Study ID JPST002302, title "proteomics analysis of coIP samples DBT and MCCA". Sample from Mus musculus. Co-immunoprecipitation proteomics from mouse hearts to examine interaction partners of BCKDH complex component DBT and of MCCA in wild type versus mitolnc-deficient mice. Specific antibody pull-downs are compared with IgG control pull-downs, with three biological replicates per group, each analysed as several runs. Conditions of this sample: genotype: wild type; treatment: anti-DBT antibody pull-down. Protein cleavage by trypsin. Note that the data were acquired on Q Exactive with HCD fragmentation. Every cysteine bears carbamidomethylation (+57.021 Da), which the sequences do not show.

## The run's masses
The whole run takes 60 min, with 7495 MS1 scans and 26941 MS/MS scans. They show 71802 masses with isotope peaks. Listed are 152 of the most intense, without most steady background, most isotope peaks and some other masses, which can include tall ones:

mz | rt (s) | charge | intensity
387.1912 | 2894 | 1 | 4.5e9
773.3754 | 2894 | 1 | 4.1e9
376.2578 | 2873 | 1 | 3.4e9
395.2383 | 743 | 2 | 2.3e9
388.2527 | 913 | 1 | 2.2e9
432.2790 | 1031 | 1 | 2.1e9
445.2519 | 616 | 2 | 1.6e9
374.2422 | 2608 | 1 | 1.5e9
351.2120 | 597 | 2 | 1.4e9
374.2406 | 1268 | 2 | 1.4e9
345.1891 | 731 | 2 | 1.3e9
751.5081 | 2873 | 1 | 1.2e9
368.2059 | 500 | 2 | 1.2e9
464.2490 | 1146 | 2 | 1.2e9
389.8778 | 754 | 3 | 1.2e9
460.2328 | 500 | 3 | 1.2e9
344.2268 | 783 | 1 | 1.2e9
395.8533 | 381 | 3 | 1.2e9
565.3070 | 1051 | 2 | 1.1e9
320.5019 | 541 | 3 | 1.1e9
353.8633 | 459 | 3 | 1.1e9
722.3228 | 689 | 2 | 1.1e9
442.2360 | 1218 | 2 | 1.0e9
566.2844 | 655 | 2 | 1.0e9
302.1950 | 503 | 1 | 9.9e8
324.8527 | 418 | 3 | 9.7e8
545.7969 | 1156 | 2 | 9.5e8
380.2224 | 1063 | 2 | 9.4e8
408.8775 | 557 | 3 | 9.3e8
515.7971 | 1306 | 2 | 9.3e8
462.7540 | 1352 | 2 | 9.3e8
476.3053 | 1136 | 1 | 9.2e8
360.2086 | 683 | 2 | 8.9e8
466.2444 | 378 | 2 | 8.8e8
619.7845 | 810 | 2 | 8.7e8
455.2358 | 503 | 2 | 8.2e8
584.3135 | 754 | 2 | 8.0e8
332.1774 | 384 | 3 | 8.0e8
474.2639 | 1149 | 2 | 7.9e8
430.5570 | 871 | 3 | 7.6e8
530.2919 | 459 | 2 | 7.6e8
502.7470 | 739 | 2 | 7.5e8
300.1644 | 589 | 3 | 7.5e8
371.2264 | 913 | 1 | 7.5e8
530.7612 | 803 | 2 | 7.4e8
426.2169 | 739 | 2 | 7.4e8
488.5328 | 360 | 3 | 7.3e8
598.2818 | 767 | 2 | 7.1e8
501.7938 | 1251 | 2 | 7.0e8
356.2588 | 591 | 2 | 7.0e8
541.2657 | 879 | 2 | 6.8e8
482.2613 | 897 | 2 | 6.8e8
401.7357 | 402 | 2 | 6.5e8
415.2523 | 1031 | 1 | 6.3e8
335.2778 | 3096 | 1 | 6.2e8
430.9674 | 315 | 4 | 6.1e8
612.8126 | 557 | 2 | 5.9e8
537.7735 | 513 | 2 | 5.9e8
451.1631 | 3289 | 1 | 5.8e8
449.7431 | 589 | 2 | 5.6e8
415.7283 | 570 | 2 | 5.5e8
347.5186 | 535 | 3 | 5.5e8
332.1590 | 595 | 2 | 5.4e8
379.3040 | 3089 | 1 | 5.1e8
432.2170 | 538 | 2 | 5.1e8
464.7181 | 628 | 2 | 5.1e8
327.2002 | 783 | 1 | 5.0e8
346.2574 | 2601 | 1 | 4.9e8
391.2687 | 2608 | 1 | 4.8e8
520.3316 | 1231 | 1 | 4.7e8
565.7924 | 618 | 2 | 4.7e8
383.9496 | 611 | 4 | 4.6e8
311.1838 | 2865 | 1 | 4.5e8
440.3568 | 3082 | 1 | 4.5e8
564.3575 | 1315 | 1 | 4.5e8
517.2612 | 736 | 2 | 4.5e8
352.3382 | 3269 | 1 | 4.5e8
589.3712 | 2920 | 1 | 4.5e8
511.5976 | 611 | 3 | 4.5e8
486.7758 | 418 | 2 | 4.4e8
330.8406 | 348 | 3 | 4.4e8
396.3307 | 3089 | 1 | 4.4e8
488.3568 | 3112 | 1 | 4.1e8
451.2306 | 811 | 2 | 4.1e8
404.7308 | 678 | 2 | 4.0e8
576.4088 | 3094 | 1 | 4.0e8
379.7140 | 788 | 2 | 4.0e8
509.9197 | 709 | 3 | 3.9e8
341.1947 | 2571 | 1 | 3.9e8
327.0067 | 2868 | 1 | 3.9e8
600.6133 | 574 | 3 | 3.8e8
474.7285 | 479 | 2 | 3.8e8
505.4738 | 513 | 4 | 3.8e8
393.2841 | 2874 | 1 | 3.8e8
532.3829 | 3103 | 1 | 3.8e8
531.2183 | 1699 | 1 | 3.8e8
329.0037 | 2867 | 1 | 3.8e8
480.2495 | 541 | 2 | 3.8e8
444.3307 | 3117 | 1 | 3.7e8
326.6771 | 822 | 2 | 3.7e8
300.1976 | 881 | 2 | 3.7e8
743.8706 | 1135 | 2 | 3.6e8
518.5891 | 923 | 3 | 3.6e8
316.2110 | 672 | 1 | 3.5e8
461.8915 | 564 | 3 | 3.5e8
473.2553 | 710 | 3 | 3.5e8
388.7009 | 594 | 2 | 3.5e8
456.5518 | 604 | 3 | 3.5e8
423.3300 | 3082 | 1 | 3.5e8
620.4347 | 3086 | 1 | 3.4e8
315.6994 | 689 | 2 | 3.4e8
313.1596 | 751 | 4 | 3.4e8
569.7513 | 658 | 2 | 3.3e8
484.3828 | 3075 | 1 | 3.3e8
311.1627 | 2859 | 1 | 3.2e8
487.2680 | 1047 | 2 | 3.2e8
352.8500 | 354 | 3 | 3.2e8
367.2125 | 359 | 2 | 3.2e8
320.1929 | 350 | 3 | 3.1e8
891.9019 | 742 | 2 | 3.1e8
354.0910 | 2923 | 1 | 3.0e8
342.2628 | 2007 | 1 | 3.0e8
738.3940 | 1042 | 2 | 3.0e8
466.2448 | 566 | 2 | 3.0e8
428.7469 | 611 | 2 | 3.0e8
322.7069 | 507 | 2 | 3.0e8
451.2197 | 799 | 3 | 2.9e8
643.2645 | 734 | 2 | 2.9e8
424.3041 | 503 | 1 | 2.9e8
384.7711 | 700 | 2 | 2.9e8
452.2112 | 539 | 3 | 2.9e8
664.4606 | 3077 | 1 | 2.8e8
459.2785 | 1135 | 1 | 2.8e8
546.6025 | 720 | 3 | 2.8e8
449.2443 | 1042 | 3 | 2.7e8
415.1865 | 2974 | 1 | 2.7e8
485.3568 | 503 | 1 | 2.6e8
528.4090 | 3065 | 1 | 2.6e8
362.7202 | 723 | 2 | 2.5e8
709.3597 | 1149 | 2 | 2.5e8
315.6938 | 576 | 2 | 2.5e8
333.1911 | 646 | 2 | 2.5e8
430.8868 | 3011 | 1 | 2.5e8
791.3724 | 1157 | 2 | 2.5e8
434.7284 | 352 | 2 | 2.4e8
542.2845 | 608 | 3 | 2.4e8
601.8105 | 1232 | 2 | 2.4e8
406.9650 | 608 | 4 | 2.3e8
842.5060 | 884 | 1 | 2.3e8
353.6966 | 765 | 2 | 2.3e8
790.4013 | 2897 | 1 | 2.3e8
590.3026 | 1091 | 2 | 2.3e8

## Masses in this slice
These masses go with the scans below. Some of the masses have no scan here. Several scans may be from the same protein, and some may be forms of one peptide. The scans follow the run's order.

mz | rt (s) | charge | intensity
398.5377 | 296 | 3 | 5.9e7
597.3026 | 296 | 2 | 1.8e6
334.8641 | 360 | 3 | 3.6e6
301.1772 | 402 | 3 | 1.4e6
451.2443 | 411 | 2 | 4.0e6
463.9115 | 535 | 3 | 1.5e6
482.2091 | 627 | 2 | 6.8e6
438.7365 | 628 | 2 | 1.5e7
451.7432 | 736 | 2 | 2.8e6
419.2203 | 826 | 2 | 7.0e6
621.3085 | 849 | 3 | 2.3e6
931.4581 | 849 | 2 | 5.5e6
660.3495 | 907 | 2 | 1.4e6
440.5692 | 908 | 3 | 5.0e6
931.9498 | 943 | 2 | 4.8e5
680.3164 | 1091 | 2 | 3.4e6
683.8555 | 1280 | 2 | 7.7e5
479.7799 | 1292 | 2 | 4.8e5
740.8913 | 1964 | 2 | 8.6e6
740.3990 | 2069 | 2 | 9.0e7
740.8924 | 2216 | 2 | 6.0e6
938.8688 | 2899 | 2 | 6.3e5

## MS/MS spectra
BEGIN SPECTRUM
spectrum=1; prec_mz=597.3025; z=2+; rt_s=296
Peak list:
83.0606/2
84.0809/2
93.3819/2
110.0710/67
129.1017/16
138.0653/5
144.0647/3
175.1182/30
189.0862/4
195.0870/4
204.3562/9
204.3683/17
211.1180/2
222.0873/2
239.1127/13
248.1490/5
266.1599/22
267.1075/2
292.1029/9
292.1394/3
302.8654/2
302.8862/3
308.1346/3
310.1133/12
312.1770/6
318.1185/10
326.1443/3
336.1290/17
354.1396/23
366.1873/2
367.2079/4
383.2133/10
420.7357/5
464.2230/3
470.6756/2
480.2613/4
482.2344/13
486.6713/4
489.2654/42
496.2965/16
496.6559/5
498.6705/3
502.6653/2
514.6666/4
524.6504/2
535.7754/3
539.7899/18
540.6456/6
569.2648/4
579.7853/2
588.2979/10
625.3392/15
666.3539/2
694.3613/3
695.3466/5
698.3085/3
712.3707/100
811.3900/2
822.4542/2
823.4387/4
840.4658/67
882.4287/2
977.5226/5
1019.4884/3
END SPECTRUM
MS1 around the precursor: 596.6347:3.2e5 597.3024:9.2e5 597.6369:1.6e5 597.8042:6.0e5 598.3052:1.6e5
Fragment ions:
imm K-NH3: 84.0809
imm H: 110.0710
y1: 175.1182
a2: 189.0862
int(TH-CO): 211.1180
int(TH): 239.1127
int(HK): 266.1599
y2: 312.1770
a3: 326.1443
b3-H2O: 336.1290
b3: 354.1396
y3-NH3: 366.1873
int(THK): 367.2079
y3: 383.2133
y7++: 420.7357
b4-H2O: 464.2230
y8-H2O++: 480.2613
b4: 482.2344
y8++: 489.2654
y4: 496.2965
y9++: 539.7899
b5: 569.2648
parent-H2O++: 588.2979
y5: 625.3392
y6-H2O: 694.3613
y6-NH3: 695.3466
b6: 698.3085
y6: 712.3707
b7: 811.3900
y7-H2O: 822.4542
y7-NH3: 823.4387
y7: 840.4658
b8: 882.4287
y8: 977.5226
b9: 1019.4884
Call: DTHKSEIAHR
Confidence: 99%
Other contenders: n/a
From: Albumin (ALB, P02769, Bos taurus), a common contaminant

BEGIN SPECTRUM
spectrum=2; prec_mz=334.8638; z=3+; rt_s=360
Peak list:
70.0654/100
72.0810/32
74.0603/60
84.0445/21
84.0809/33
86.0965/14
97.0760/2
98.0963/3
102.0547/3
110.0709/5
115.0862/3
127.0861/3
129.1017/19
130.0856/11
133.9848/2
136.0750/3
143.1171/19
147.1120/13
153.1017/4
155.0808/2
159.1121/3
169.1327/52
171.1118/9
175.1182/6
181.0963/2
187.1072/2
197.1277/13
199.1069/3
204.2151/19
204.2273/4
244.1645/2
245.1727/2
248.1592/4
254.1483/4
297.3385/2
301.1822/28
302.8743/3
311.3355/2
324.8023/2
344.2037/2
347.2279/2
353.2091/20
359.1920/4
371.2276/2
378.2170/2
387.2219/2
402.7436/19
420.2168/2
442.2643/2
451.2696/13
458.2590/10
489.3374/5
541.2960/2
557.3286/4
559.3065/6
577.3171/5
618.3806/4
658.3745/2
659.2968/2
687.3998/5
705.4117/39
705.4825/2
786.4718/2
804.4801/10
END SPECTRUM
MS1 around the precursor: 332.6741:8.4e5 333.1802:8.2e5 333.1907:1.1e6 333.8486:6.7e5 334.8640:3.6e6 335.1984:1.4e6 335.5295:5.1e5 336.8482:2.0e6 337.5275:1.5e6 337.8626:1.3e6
Fragment ions:
imm P: 70.0654
imm V: 72.0810
y1++: 74.0603
imm E-H2O: 84.0445
imm K-NH3: 84.0809
imm E: 102.0547
y1-H2O: 129.1017
y1-NH3: 130.0856
y1: 147.1120
int(VS-CO): 159.1121
int(PV-CO): 169.1327
a2: 171.1118
b2-H2O: 181.0963
int(VS): 187.1072
int(PV): 197.1277
b2: 199.1069
y4++: 245.1727
y2: 248.1592
y5-NH3++: 301.1822
y6-H2O++: 344.2037
y3: 347.2279
y6++: 353.2091
int(SEK(me)): 359.1920
int(EK(me)V): 371.2276
b7++: 378.2170
y7++: 402.7436
y8-H2O++: 442.2643
y8++: 451.2696
int(VSEK(me)): 458.2590
y4: 489.3374
y5: 618.3806
y6-H2O: 687.3998
y6: 705.4117
y7-H2O: 786.4718
y7: 804.4801
Call: TPVSEK(me)VTK
Confidence: 90%
Other contenders: n/a
From: Albumin (ALB, P02769, Bos taurus), a common contaminant

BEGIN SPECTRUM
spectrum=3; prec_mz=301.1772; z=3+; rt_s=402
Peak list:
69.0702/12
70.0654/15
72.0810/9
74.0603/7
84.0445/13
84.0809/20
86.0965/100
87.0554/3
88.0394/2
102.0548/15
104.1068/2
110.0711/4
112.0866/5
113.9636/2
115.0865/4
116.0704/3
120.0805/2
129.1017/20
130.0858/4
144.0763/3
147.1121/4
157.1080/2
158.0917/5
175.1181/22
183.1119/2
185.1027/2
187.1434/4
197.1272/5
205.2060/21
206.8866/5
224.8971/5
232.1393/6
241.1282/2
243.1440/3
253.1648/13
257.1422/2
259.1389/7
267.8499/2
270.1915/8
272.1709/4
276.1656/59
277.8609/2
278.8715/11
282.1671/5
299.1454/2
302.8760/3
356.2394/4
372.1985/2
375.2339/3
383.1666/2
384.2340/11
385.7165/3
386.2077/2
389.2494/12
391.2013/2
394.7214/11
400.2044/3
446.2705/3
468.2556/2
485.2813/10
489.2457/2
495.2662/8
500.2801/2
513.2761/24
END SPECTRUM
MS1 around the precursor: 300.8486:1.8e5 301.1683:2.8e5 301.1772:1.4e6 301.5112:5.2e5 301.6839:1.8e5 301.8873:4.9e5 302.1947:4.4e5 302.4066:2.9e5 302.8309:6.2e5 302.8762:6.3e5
Fragment ions:
imm T: 74.0603
imm E-H2O: 84.0445
imm L/I: 86.0965
imm N: 87.0554
imm E: 102.0548
imm R-NH3: 112.0866
y1-H2O: 157.1080
y1-NH3: 158.0917
y1: 175.1181
b2-NH3: 253.1648
b4++: 257.1422
y2-NH3: 259.1389
b2: 270.1915
y2: 276.1656
a3: 356.2394
b3: 384.2340
y6-H2O++: 385.7165
y6-NH3++: 386.2077
y3: 389.2494
y6++: 394.7214
a4: 485.2813
b4-H2O: 495.2662
y4-H2O: 500.2801
b4: 513.2761
Call: LRNEITR
Confidence: 99%
Other contenders: n/a
From: Cullin-associated NEDD8-dissociated protein 2 (Cand2, Q6ZQ73)

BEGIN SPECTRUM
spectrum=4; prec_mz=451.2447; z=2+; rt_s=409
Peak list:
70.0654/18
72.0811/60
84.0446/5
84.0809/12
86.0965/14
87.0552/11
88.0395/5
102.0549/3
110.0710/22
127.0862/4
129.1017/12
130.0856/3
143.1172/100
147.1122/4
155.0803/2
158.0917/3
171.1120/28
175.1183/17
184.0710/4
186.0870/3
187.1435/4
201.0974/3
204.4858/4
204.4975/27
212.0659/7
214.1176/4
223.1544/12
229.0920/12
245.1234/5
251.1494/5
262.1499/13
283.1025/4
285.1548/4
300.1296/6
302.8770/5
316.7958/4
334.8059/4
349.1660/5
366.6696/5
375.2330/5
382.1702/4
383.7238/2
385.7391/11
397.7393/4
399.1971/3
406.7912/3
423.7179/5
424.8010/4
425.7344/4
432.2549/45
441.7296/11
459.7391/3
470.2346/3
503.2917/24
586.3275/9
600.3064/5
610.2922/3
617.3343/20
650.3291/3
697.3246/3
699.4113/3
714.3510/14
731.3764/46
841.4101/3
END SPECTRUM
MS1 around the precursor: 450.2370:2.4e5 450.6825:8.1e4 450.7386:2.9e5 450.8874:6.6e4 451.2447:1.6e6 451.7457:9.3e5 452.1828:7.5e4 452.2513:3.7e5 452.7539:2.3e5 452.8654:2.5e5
Fragment ions:
imm V: 72.0811
imm L/I: 86.0965
imm N: 87.0552
a2: 143.1172
y1-NH3: 158.0917
b2: 171.1120
y1: 175.1183
int(NA): 186.0870
int(NN-CO): 201.0974
int(VN): 214.1176
int(NN): 229.0920
y2-NH3: 245.1234
y2: 262.1499
b3: 285.1548
int(NNA): 300.1296
y3: 375.2330
b4-NH3: 382.1702
b4: 399.1971
y4: 432.2549
b5: 470.2346
y5: 503.2917
y6-NH3: 600.3064
y6: 617.3343
y7-NH3: 714.3510
y7: 731.3764
Call: AVNNAGISR
Confidence: 99%
Other contenders: n/a
From: Myomesin 2 (Myom2, Q14BI5)

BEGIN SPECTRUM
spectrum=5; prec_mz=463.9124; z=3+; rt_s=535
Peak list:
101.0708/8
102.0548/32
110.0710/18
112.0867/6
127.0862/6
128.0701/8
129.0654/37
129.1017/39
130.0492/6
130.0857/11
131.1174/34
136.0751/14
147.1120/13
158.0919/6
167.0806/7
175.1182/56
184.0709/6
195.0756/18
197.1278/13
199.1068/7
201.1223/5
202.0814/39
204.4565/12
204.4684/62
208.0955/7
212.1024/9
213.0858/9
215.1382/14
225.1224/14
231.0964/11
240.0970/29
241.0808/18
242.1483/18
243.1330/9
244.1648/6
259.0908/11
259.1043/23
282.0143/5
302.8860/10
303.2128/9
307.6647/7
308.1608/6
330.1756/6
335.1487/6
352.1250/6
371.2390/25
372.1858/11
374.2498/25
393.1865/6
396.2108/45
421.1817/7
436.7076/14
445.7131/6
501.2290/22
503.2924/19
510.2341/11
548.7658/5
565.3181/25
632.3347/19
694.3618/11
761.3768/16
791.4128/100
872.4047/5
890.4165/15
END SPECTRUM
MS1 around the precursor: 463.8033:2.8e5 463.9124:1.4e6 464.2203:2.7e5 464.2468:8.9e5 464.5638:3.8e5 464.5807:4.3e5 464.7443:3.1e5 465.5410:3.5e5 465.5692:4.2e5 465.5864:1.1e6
Fragment ions:
imm Q: 101.0708
imm E: 102.0548
imm H: 110.0710
imm R-NH3: 112.0867
y1-NH3: 158.0919
y1: 175.1182
b2-NH3: 225.1224
b2: 242.1483
int(NSG): 259.1043
y3: 371.2390
y7++: 396.2108
int(PEGH): 421.1817
y5: 565.3181
y6: 694.3618
y7: 791.4128
Call: LQNSGVPEGHPVR
Confidence: 99%
Other contenders: n/a
From: Myopalladin (Mypn, Q5DTJ9)
Probably co-isolated: EQLEEEEEAKR, charge 3, m/z 463.89; its peaks: y2 303.2128, y3 374.2498, y4 503.2924, y5 632.3347, y6 761.3768, y7 890.4165

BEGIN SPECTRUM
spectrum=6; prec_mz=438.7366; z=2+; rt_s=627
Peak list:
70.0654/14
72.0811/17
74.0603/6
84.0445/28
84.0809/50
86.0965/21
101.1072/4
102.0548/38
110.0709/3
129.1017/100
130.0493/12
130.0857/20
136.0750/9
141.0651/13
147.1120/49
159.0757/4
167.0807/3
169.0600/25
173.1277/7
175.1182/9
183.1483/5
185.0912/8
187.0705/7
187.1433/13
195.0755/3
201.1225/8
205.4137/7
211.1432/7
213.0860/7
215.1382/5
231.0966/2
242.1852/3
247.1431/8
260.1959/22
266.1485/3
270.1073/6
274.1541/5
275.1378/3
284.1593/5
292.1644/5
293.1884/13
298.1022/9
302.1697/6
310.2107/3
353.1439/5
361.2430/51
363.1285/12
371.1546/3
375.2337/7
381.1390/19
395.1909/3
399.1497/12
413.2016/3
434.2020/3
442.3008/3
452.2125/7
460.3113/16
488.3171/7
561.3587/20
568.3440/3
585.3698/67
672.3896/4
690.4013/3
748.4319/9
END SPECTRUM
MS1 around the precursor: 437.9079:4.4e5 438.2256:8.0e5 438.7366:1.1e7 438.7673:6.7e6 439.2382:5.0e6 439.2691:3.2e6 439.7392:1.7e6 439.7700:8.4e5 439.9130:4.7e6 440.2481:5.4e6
Fragment ions:
imm V: 72.0811
imm T: 74.0603
imm E-H2O: 84.0445
imm K-NH3: 84.0809
imm L/I: 86.0965
imm K: 101.1072
a1: 102.0548
y1-H2O: 129.1017
y1-NH3: 130.0857
y1: 147.1120
a2: 159.0757
b2-H2O: 169.0600
b2: 187.0705
y2-H2O: 242.1852
y2: 260.1959
int(TVT-H2O): 284.1593
b3-H2O: 298.1022
int(TVT): 302.1697
y3: 361.2430
b4-H2O: 399.1497
y4-H2O: 442.3008
y4: 460.3113
y5: 561.3587
y6-H2O: 672.3896
y6: 690.4013
Call: EGETVTLK
Confidence: 99%
Other contenders: n/a
From: Myomesin 2 (Myom2, Q14BI5)
Probably co-isolated: KYPLVTR, charge 2, m/z 438.77; its peaks: y1 175.1182, b2 292.1644, y3 375.2337, y4 488.3171, y5 585.3698, y6 748.4319

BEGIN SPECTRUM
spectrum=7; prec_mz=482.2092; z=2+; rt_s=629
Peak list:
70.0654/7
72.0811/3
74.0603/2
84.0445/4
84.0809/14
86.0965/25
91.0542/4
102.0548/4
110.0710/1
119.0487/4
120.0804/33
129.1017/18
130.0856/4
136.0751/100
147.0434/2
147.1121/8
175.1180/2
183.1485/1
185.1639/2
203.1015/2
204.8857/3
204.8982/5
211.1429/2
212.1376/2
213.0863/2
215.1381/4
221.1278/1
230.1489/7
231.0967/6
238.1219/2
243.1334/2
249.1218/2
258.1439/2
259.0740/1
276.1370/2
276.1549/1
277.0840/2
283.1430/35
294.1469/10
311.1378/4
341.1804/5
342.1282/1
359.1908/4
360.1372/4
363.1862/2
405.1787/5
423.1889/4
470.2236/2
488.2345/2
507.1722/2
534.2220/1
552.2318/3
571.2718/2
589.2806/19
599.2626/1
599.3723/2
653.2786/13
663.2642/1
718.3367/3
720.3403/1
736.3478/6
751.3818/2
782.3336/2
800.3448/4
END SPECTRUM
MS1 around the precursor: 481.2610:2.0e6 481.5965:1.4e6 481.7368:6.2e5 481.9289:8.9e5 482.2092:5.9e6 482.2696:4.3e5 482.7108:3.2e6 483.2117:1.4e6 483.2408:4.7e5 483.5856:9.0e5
Fragment ions:
imm T: 74.0603
imm E-H2O: 84.0445
imm K-NH3: 84.0809
imm E: 102.0548
imm F: 120.0804
y1-H2O: 129.1017
y1-NH3: 130.0856
imm Y: 136.0751
y1: 147.1121
int(TE-CO): 203.1015
int(TE-H2O): 213.0863
int(FT-CO): 221.1278
y2-CH4SO: 230.1489
int(TE): 231.0967
int(FT): 249.1218
int(EM(ox)-H2O): 259.0740
y2-H2O: 276.1370
int(EM(ox)): 277.0840
a2: 283.1430
y2: 294.1469
b2: 311.1378
int(TEE-H2O): 342.1282
y3-CH4SO: 359.1908
int(TEE): 360.1372
y3-H2O: 405.1787
y3: 423.1889
y4-CH4SO: 488.2345
int(TEEM(ox)): 507.1722
y4-H2O: 534.2220
y4: 552.2318
y5-CH4SO: 589.2806
y5: 653.2786
y6-CH4SO: 736.3478
y6-H2O: 782.3336
y6: 800.3448
Call: YFTEEM(ox)K
Confidence: 99%
Other contenders: n/a
From: Myomesin 2 (Myom2, Q14BI5)

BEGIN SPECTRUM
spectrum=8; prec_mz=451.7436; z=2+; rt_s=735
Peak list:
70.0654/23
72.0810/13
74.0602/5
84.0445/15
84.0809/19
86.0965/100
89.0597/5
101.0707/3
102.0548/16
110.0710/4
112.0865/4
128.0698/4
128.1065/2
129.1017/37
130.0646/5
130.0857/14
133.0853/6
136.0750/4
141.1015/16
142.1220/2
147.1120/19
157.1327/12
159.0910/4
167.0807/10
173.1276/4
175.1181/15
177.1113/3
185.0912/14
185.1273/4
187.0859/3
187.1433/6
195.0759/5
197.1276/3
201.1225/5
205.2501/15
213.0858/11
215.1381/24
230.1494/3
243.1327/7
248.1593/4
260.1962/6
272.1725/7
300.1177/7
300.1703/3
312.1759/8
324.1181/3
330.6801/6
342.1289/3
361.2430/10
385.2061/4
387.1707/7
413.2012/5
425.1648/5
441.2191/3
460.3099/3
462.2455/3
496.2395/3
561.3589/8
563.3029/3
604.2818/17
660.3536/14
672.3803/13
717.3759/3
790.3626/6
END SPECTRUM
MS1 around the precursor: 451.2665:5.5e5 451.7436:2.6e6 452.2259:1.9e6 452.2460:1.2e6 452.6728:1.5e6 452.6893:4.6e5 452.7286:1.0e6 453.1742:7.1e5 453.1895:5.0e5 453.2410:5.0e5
Compared with scan 6, this peptide measures about 26.01 Da heavier. Shared peaks include scan 6's y1, y2, y3, y4 and y5. Shifted by that mass: that scan's b2 to 213.0858.
Fragment ions:
imm V: 72.0810
imm T: 74.0602
imm E-H2O: 84.0445
imm K-NH3: 84.0809
imm L/I: 86.0965
imm E: 102.0548
a1: 128.0698
y1-H2O: 129.1017
y1-NH3: 130.0857
y1: 147.1120
a2: 185.0912
b2-H2O: 195.0759
b2: 213.0858
y2: 260.1962
b3-H2O: 324.1181
b3: 342.1289
y3: 361.2430
b4-H2O: 425.1648
y4: 460.3099
y5: 561.3589
Call: (+26)-EGETVTLK
Confidence: 75%
Other contenders: n/a
From: Myomesin 2 (Myom2, Q14BI5), if the peptide is right

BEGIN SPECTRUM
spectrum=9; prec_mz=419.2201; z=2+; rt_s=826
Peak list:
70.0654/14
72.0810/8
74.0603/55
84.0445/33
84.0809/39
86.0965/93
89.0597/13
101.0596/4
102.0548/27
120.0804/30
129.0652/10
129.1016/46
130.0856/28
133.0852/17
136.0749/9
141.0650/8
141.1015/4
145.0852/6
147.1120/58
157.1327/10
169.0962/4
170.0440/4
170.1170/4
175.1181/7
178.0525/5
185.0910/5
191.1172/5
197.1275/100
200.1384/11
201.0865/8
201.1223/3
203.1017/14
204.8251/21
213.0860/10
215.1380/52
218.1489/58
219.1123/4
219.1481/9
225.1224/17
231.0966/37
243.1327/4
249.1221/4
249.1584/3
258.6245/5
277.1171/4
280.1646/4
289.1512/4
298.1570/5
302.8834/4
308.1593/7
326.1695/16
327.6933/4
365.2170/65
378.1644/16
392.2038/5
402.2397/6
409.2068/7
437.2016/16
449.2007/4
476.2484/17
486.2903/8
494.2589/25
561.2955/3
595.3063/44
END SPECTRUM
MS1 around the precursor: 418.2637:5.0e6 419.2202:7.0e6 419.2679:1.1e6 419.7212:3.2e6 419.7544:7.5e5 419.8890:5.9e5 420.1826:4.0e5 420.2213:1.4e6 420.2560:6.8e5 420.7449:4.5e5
Fragment ions:
imm T: 74.0603
imm E-H2O: 84.0445
imm K-NH3: 84.0809
imm L/I: 86.0965
a1: 102.0548
imm F: 120.0804
y1-H2O: 129.1016
y1-NH3: 130.0856
y1: 147.1120
int(FA-CO): 191.1172
y2-H2O: 200.1384
y2-NH3: 201.1223
int(TE-CO): 203.1017
int(TE-H2O): 213.0860
a2: 215.1380
y2: 218.1489
int(FA): 219.1123
b2-H2O: 225.1224
int(TE): 231.0966
b2: 243.1327
int(EF-CO): 249.1221
int(EF): 277.1171
y5-H2O++: 289.1512
y5++: 298.1570
b3-H2O: 326.1695
y3: 365.2170
int(TEF): 378.1644
int(TEFA): 449.2007
y4-H2O: 476.2484
y4: 494.2589
y5: 595.3063
Call: ELTEFAK
Confidence: 99%
Other contenders: n/a
From: Albumin (ALB, P02769, Bos taurus) (or a close relative), a common contaminant

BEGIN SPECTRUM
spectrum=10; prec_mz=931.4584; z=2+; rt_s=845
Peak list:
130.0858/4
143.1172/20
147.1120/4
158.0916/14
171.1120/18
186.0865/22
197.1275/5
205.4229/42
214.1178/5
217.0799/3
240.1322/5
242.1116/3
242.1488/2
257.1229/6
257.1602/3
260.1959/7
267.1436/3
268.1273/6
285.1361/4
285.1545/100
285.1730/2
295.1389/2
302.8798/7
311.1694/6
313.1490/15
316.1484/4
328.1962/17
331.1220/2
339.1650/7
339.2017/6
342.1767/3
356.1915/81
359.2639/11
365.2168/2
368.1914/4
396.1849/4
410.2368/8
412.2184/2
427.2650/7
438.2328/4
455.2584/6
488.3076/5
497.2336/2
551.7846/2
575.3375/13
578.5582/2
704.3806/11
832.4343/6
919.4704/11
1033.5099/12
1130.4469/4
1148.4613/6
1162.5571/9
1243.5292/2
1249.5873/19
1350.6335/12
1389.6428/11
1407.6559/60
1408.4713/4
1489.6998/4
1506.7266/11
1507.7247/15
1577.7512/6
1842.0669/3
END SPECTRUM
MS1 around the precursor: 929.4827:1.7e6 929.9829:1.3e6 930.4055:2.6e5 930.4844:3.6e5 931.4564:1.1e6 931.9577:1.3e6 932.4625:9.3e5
Fragment ions:
y1-NH3: 130.0858
a2: 143.1172
y1: 147.1120
int(NA-CO): 158.0916
b2: 171.1120
int(NA): 186.0865
int(VN): 214.1178
int(SE): 217.0799
a3: 257.1602
y2: 260.1959
b3-H2O: 267.1436
b3-NH3: 268.1273
b3: 285.1545
int(SEV): 316.1484
a4: 328.1962
int(SEN): 331.1220
b4-NH3: 339.1650
int(NAVG): 342.1767
b4: 356.1915
y3: 359.2639
a5: 427.2650
b5-NH3: 438.2328
b5: 455.2584
y4: 488.3076
y5: 575.3375
y6: 704.3806
y7: 832.4343
y8: 919.4704
y9: 1033.5099
y10: 1162.5571
y11: 1249.5873
y12: 1350.6335
y13-H2O: 1389.6428
y13: 1407.6559
y14-NH3: 1489.6998
y14: 1506.7266
y14 13C: 1507.7247
y15: 1577.7512
Call: AVNAVGTSENSQESEVIK
Confidence: 99%
Other contenders: n/a
From: Myomesin 2 (Myom2, Q14BI5)

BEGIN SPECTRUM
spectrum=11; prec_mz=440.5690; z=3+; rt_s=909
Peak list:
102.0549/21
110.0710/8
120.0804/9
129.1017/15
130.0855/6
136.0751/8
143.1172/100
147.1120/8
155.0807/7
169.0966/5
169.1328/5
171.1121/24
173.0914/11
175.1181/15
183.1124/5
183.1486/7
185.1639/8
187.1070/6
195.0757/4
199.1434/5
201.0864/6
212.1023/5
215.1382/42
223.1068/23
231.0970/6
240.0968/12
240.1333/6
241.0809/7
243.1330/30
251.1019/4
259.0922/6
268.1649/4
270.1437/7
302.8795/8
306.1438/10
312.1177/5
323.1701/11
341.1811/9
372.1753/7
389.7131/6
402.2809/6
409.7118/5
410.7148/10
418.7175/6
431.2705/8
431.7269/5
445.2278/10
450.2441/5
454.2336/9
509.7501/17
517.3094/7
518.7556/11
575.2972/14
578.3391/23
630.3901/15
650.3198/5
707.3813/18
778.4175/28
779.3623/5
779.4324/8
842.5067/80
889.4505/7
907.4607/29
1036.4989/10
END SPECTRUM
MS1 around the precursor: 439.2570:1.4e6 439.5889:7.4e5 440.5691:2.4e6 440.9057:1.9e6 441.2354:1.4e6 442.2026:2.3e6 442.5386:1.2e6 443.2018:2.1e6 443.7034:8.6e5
Fragment ions:
imm E: 102.0549
imm F: 120.0804
y1-H2O: 129.1017
y1-NH3: 130.0855
a2: 143.1172
y1: 147.1120
b2: 171.1121
int(EA-CO): 173.0914
int(EA): 201.0864
int(LE-CO): 215.1382
int(EE-CO): 231.0970
int(EE-H2O): 241.0809
int(LE): 243.1330
int(EE): 259.0922
int(LEE): 372.1753
y6++: 389.7131
y3: 431.2705
y7-H2O++: 445.2278
y7++: 454.2336
y8-H2O++: 509.7501
y8++: 518.7556
y9++: 575.2972
y4: 578.3391
y5: 707.3813
y6: 778.4175
y7-H2O: 889.4505
y7: 907.4607
y8: 1036.4989
Call: AVLEEAEFQRK
Confidence: 99%
Other contenders: n/a
From: Myomesin 2 (Myom2, Q14BI5)

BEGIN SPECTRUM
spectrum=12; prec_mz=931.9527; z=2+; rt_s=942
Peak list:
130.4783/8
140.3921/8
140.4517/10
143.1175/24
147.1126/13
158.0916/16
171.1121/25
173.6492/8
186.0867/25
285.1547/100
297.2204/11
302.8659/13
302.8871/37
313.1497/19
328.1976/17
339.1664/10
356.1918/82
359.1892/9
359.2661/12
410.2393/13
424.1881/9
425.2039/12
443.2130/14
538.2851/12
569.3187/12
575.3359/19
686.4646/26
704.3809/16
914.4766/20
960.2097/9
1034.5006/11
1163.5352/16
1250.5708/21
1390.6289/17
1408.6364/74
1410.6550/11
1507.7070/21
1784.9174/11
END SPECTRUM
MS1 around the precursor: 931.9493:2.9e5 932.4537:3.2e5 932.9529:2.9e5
Fragment ions:
a2: 143.1175
y1: 147.1126
int(NA-CO): 158.0916
b2: 171.1121
int(NA): 186.0867
b3: 285.1547
a4: 328.1976
b4-NH3: 339.1664
b4: 356.1918
y3: 359.2661
y5: 575.3359
y6: 704.3809
y9: 1034.5006
y10: 1163.5352
y11: 1250.5708
y13-H2O: 1390.6289
y13: 1408.6364
y14: 1507.7070
Call: AVNAVGTSENSQ(deam)ESEVIK
Confidence: 50%
Other contenders: AVNAVGTSEN(deam)SQESEVIK - 50%
From: Myomesin 2 (Myom2, Q14BI5)

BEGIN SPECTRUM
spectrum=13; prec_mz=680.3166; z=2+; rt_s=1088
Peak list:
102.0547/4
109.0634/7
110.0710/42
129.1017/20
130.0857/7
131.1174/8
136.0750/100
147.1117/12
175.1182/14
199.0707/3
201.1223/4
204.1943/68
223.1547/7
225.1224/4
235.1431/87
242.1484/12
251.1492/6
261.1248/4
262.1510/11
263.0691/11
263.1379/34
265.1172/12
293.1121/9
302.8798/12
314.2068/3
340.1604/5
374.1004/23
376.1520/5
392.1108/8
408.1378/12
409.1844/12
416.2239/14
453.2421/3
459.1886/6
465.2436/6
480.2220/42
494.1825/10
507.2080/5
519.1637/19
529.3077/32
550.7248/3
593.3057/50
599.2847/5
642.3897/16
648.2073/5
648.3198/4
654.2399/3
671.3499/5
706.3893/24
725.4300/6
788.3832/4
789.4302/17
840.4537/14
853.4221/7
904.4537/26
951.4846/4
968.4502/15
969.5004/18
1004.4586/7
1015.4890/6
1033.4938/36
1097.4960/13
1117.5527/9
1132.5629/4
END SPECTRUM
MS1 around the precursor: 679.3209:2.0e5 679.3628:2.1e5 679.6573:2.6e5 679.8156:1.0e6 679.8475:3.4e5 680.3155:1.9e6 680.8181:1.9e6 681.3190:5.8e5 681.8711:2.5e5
Fragment ions:
imm E: 102.0547
imm Y: 136.0750
y1: 175.1182
a2: 235.1431
int(M(ox)I): 261.1248
y2: 262.1510
int(DM(ox)): 263.0691
b2: 263.1379
int(YE-CO): 265.1172
int(YE): 293.1121
int(EDM(ox)-H2O): 374.1004
int(DM(ox)I): 376.1520
int(EDM(ox)): 392.1108
int(YED): 408.1378
y3: 409.1844
y4-CH4SO: 416.2239
y4: 480.2220
b4: 507.2080
y5-CH4SO: 529.3077
y5: 593.3057
y6-CH4SO: 642.3897
parent-CH4SO++: 648.3198
b5: 654.2399
y6: 706.3893
y7-CH4SO: 789.4302
y7: 853.4221
y8-CH4SO: 904.4537
y8: 968.4502
y9-CH4SO: 1033.4938
y9: 1097.4960
Call: VYEDM(ox)ILAM(ox)SR
Confidence: 99%
Other contenders: n/a
From: Myomesin 2 (Myom2, Q14BI5)

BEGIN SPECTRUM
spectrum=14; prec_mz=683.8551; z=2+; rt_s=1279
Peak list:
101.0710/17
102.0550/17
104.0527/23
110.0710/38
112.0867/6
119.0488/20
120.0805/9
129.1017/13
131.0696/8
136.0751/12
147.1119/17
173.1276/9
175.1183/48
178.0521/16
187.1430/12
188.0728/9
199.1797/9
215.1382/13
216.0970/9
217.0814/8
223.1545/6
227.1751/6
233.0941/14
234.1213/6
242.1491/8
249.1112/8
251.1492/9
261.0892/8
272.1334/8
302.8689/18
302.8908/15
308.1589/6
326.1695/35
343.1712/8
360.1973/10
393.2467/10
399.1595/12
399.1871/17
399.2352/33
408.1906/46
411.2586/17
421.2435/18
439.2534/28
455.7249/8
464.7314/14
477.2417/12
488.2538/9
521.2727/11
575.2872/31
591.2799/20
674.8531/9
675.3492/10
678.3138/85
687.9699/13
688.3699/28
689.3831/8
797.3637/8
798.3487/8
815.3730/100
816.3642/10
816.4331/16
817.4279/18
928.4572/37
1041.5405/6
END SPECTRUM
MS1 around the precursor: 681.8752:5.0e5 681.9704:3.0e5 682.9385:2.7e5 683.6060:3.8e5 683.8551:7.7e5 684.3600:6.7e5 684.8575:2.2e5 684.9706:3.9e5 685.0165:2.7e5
Fragment ions:
imm Q: 101.0710
imm H: 110.0710
imm R-NH3: 112.0867
y1: 175.1183
int(LT-CO): 187.1430
int(LL-CO): 199.1797
int(LT): 215.1382
int(NT): 216.0970
int(LH-CO): 223.1545
int(LL): 227.1751
int(LH): 251.1492
b3-H2O: 308.1589
b3: 326.1695
y7-H2O++: 399.1871
y7++: 408.1906
a4: 411.2586
b4-H2O: 421.2435
b4: 439.2534
y8-H2O++: 455.7249
y8++: 464.7314
y4: 477.2417
y9++: 521.2727
y5: 591.2799
parent-H2O++: 674.8531
parent-H2O++ 13C: 675.3492
y6: 678.3138
y7-H2O: 797.3637
y7-NH3: 798.3487
y7: 815.3730
y8: 928.4572
y9: 1041.5405
Call: (pyro)-QLTLLHSNTNSR
Confidence: 99%
Other contenders: n/a
From: Protein prune homolog 2 (Prune2, Q52KR3)

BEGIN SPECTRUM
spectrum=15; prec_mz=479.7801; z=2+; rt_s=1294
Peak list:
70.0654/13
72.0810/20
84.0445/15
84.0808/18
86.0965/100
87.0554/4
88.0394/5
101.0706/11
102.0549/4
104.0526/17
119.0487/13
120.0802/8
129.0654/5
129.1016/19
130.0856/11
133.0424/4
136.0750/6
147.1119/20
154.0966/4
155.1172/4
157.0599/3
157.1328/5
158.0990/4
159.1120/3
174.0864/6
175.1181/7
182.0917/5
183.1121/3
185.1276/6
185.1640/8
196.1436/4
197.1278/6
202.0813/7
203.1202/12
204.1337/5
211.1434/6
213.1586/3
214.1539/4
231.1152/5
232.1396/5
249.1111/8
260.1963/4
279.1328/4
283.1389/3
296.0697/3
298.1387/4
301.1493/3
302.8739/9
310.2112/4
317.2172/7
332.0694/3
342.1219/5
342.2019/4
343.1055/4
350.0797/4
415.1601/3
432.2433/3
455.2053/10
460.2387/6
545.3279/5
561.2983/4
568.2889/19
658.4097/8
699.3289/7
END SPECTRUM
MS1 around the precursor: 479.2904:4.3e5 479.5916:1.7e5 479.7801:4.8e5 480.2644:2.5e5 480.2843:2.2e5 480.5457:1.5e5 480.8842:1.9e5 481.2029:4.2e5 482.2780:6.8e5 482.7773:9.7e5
Fragment ions:
imm V: 72.0810
imm K-NH3: 84.0808
imm L/I: 86.0965
a1: 87.0554
imm D: 88.0394
y1-H2O: 129.1016
y1-NH3: 130.0856
y1: 147.1119
a2: 174.0864
b2: 202.0813
y2: 204.1337
b3-H2O: 283.1389
b3: 301.1493
y3: 317.2172
int(ILD): 342.2019
y4: 432.2433
y5: 545.3279
y6: 658.4097
Call: NSVILDLGK
Confidence: 99%
Other contenders: n/a
From: Myopalladin (Mypn, Q5DTJ9)

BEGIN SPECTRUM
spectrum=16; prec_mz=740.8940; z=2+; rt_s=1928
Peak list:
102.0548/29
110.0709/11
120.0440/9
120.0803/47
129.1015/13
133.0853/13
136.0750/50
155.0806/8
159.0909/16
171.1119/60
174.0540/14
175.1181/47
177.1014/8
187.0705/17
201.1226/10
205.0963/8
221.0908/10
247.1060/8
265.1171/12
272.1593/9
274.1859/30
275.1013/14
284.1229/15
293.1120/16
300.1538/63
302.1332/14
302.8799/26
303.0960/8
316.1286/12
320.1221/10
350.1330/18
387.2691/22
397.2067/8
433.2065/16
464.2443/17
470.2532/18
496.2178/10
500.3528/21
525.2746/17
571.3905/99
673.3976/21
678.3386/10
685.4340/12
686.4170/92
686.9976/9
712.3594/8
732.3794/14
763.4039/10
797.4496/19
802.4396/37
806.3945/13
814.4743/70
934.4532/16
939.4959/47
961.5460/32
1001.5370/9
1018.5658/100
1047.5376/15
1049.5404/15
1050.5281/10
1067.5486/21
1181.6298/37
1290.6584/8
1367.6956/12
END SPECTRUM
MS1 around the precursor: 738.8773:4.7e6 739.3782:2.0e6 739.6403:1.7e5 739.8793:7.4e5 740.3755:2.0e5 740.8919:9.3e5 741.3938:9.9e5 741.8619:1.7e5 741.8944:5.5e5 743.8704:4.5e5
Fragment ions:
imm E: 102.0548
imm F: 120.0803
imm Y: 136.0750
b2: 171.1119
y1: 175.1181
int(GF-CO): 177.1014
int(GE): 187.0705
int(GF): 205.0963
int(YG): 221.0908
int(EY-CO): 265.1171
a3: 272.1593
y2: 274.1859
int(EY-H2O): 275.1013
int(EY): 293.1120
b3: 300.1538
int(GEY): 350.1330
y3: 387.2691
int(YGFQ): 496.2178
y4: 500.3528
y5: 571.3905
y6: 686.4170
parent-NH3++: 732.3794
y7-NH3: 797.4496
y7: 814.4743
y8: 961.5460
y9-NH3: 1001.5370
y9: 1018.5658
y10: 1181.6298
y12: 1367.6956
Call: LGEYGFQN(deam)AILVR
Confidence: 50%
Other contenders: LGEYGFQN(deam)ALIVR - 50%
From: Albumin (ALB, P02769, Bos taurus), a common contaminant

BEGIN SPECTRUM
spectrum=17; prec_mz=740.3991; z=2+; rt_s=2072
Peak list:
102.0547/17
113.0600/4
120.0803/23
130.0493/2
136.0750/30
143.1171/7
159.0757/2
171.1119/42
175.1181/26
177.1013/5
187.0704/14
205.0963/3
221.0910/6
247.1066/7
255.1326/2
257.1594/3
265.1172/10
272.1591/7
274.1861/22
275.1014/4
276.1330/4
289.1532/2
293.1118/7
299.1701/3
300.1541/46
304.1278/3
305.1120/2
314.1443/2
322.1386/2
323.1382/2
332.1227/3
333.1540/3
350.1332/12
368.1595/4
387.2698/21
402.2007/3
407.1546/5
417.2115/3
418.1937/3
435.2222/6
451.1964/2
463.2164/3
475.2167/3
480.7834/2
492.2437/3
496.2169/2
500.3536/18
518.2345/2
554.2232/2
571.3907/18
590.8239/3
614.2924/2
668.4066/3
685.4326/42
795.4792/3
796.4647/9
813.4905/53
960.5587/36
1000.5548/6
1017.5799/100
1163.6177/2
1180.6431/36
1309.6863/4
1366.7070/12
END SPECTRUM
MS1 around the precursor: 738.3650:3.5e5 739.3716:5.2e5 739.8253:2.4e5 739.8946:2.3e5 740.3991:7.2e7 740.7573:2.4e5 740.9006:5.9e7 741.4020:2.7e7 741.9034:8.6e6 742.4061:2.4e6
Fragment ions:
imm E: 102.0547
imm F: 120.0803
imm Y: 136.0750
a2: 143.1171
int(GE-CO): 159.0757
b2: 171.1119
y1: 175.1181
int(GF-CO): 177.1013
int(GE): 187.0704
int(GF): 205.0963
int(YG): 221.0910
y2-NH3: 257.1594
int(EY-CO): 265.1172
a3: 272.1591
y2: 274.1861
int(EY-H2O): 275.1014
int(FQ): 276.1330
int(EY): 293.1118
int(NAI): 299.1701
b3: 300.1541
int(QNA): 314.1443
int(GEY-H2O): 332.1227
int(GFQ): 333.1540
int(GEY): 350.1332
int(YGF): 368.1595
y3: 387.2698
int(GEYG): 407.1546
a4: 435.2222
b4: 463.2164
y8++: 480.7834
int(YGFQ): 496.2169
y4: 500.3536
y5: 571.3907
y10++: 590.8239
y6-NH3: 668.4066
y6: 685.4326
y7-NH3: 796.4647
y7: 813.4905
y8: 960.5587
y9-NH3: 1000.5548
y9: 1017.5799
y10-NH3: 1163.6177
y10: 1180.6431
y11: 1309.6863
y12: 1366.7070
Call: LGEYGFQNAILVR
Confidence: 50%
Other contenders: LGEYGFQNALIVR - 50%
From: Albumin (ALB, P02769, Bos taurus), a common contaminant

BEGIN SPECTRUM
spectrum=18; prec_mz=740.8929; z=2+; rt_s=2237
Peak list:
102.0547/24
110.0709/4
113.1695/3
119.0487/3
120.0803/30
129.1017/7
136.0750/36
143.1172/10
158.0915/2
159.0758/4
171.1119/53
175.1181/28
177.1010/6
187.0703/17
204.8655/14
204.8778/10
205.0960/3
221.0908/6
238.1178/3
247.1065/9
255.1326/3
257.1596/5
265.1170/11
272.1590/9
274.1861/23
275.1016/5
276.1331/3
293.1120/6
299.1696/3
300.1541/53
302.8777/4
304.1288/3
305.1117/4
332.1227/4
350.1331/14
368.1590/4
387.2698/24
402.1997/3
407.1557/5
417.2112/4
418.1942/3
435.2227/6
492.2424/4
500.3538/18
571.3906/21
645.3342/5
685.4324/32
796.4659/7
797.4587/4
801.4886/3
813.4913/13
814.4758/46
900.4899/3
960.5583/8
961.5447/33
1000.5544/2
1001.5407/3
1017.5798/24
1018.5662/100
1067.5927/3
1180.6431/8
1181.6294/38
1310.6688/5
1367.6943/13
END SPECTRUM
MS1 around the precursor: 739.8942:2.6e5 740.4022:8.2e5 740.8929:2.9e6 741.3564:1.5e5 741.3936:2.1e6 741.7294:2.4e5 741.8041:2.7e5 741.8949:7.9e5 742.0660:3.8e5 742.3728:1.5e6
Fragment ions:
imm E: 102.0547
imm F: 120.0803
imm Y: 136.0750
a2: 143.1172
y1-NH3: 158.0915
int(GE-CO): 159.0758
b2: 171.1119
y1: 175.1181
int(GF-CO): 177.1010
int(GE): 187.0703
int(GF): 205.0960
int(YG): 221.0908
y2-NH3: 257.1596
int(EY-CO): 265.1170
a3: 272.1590
y2: 274.1861
int(EY-H2O): 275.1016
int(EY): 293.1120
int(NAI): 299.1696
b3: 300.1541
int(GEY-H2O): 332.1227
int(GEY): 350.1331
int(YGF): 368.1590
y3: 387.2698
int(GEYG): 407.1557
y4: 500.3538
y5: 571.3906
y6: 685.4324
y7: 814.4758
y8: 961.5447
y9-NH3: 1001.5407
y9: 1018.5662
y10: 1181.6294
y11: 1310.6688
y12: 1367.6943
Call: LGEYGFQ(deam)NAILVR
Confidence: 50%
Other contenders: LGEYGFQ(deam)NALIVR - 50%
From: Albumin (ALB, P02769, Bos taurus), a common contaminant

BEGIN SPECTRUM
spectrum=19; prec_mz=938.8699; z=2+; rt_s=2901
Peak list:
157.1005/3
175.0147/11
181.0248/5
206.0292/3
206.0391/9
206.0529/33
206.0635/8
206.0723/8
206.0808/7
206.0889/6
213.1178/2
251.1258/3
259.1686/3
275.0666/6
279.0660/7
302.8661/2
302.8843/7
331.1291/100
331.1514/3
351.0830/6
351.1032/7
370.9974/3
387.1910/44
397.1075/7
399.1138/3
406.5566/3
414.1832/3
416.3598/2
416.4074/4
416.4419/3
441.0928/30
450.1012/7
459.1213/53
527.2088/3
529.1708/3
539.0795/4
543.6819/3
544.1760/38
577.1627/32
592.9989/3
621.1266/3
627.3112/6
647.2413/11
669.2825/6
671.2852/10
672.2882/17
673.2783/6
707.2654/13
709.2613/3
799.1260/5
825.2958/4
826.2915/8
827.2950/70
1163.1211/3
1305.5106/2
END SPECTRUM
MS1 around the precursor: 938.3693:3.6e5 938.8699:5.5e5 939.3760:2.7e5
Fragment ions: none
Call: no peptide assigned

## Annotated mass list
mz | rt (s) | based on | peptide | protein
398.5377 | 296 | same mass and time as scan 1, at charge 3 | DTHKSEIAHR | ALB of Bos taurus, a contaminant
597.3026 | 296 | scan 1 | DTHKSEIAHR | ALB of Bos taurus, a contaminant
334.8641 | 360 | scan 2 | TPVSEK(me)VTK | ALB of Bos taurus, a contaminant
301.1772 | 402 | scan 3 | LRNEITR | Cand2
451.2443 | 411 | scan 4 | AVNNAGISR | Myom2
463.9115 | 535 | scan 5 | LQNSGVPEGHPVR | Mypn
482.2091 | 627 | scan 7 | YFTEEM(ox)K | Myom2
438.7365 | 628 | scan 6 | EGETVTLK | Myom2
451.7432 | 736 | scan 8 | (+26)-EGETVTLK (uncertain) | Myom2, if the peptide is right
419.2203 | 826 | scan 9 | ELTEFAK | ALB of Bos taurus (or a close relative), a contaminant
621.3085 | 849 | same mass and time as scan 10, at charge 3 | AVNAVGTSENSQESEVIK | Myom2
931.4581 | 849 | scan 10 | AVNAVGTSENSQESEVIK | Myom2
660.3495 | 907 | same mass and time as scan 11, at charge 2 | AVLEEAEFQRK | Myom2
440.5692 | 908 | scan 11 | AVLEEAEFQRK | Myom2
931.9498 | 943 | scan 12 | AVNAVGTSENSQ(deam)ESEVIK (site uncertain) | Myom2
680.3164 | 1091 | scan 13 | VYEDM(ox)ILAM(ox)SR | Myom2
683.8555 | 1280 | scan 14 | (pyro)-QLTLLHSNTNSR | Prune2
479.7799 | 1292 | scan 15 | NSVILDLGK | Mypn
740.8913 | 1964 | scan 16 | LGEYGFQN(deam)AILVR (I or L uncertain) | ALB of Bos taurus, a contaminant
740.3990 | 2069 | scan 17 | LGEYGFQNAILVR (I or L uncertain) | ALB of Bos taurus, a contaminant
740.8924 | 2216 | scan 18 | LGEYGFQ(deam)NAILVR (I or L uncertain) | ALB of Bos taurus, a contaminant
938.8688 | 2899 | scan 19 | unassigned | -

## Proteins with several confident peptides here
- Scans 1, 2, 9, 16, 17 and 18: 4 peptides of Albumin (ALB, P02769, Bos taurus), a common contaminant. These scans cover residues 25-34, 69-75, 421-433 and 490-498 of its 607 residues. 1 of the peptides could also come from a close relative.
- Scans 4, 6, 7, 10, 11, 12 and 13: 6 peptides of Myomesin 2 (Myom2, Q14BI5). These scans cover residues 291-298, 459-467, 686-703, 1112-1122, 1219-1229 and 1255-1261 of its 1463 residues. Scan 8 may belong here too.
- Scans 5 and 15: 2 peptides of Myopalladin (Mypn, Q5DTJ9). These scans cover residues 877-885 and 1173-1185 of its 1315 residues.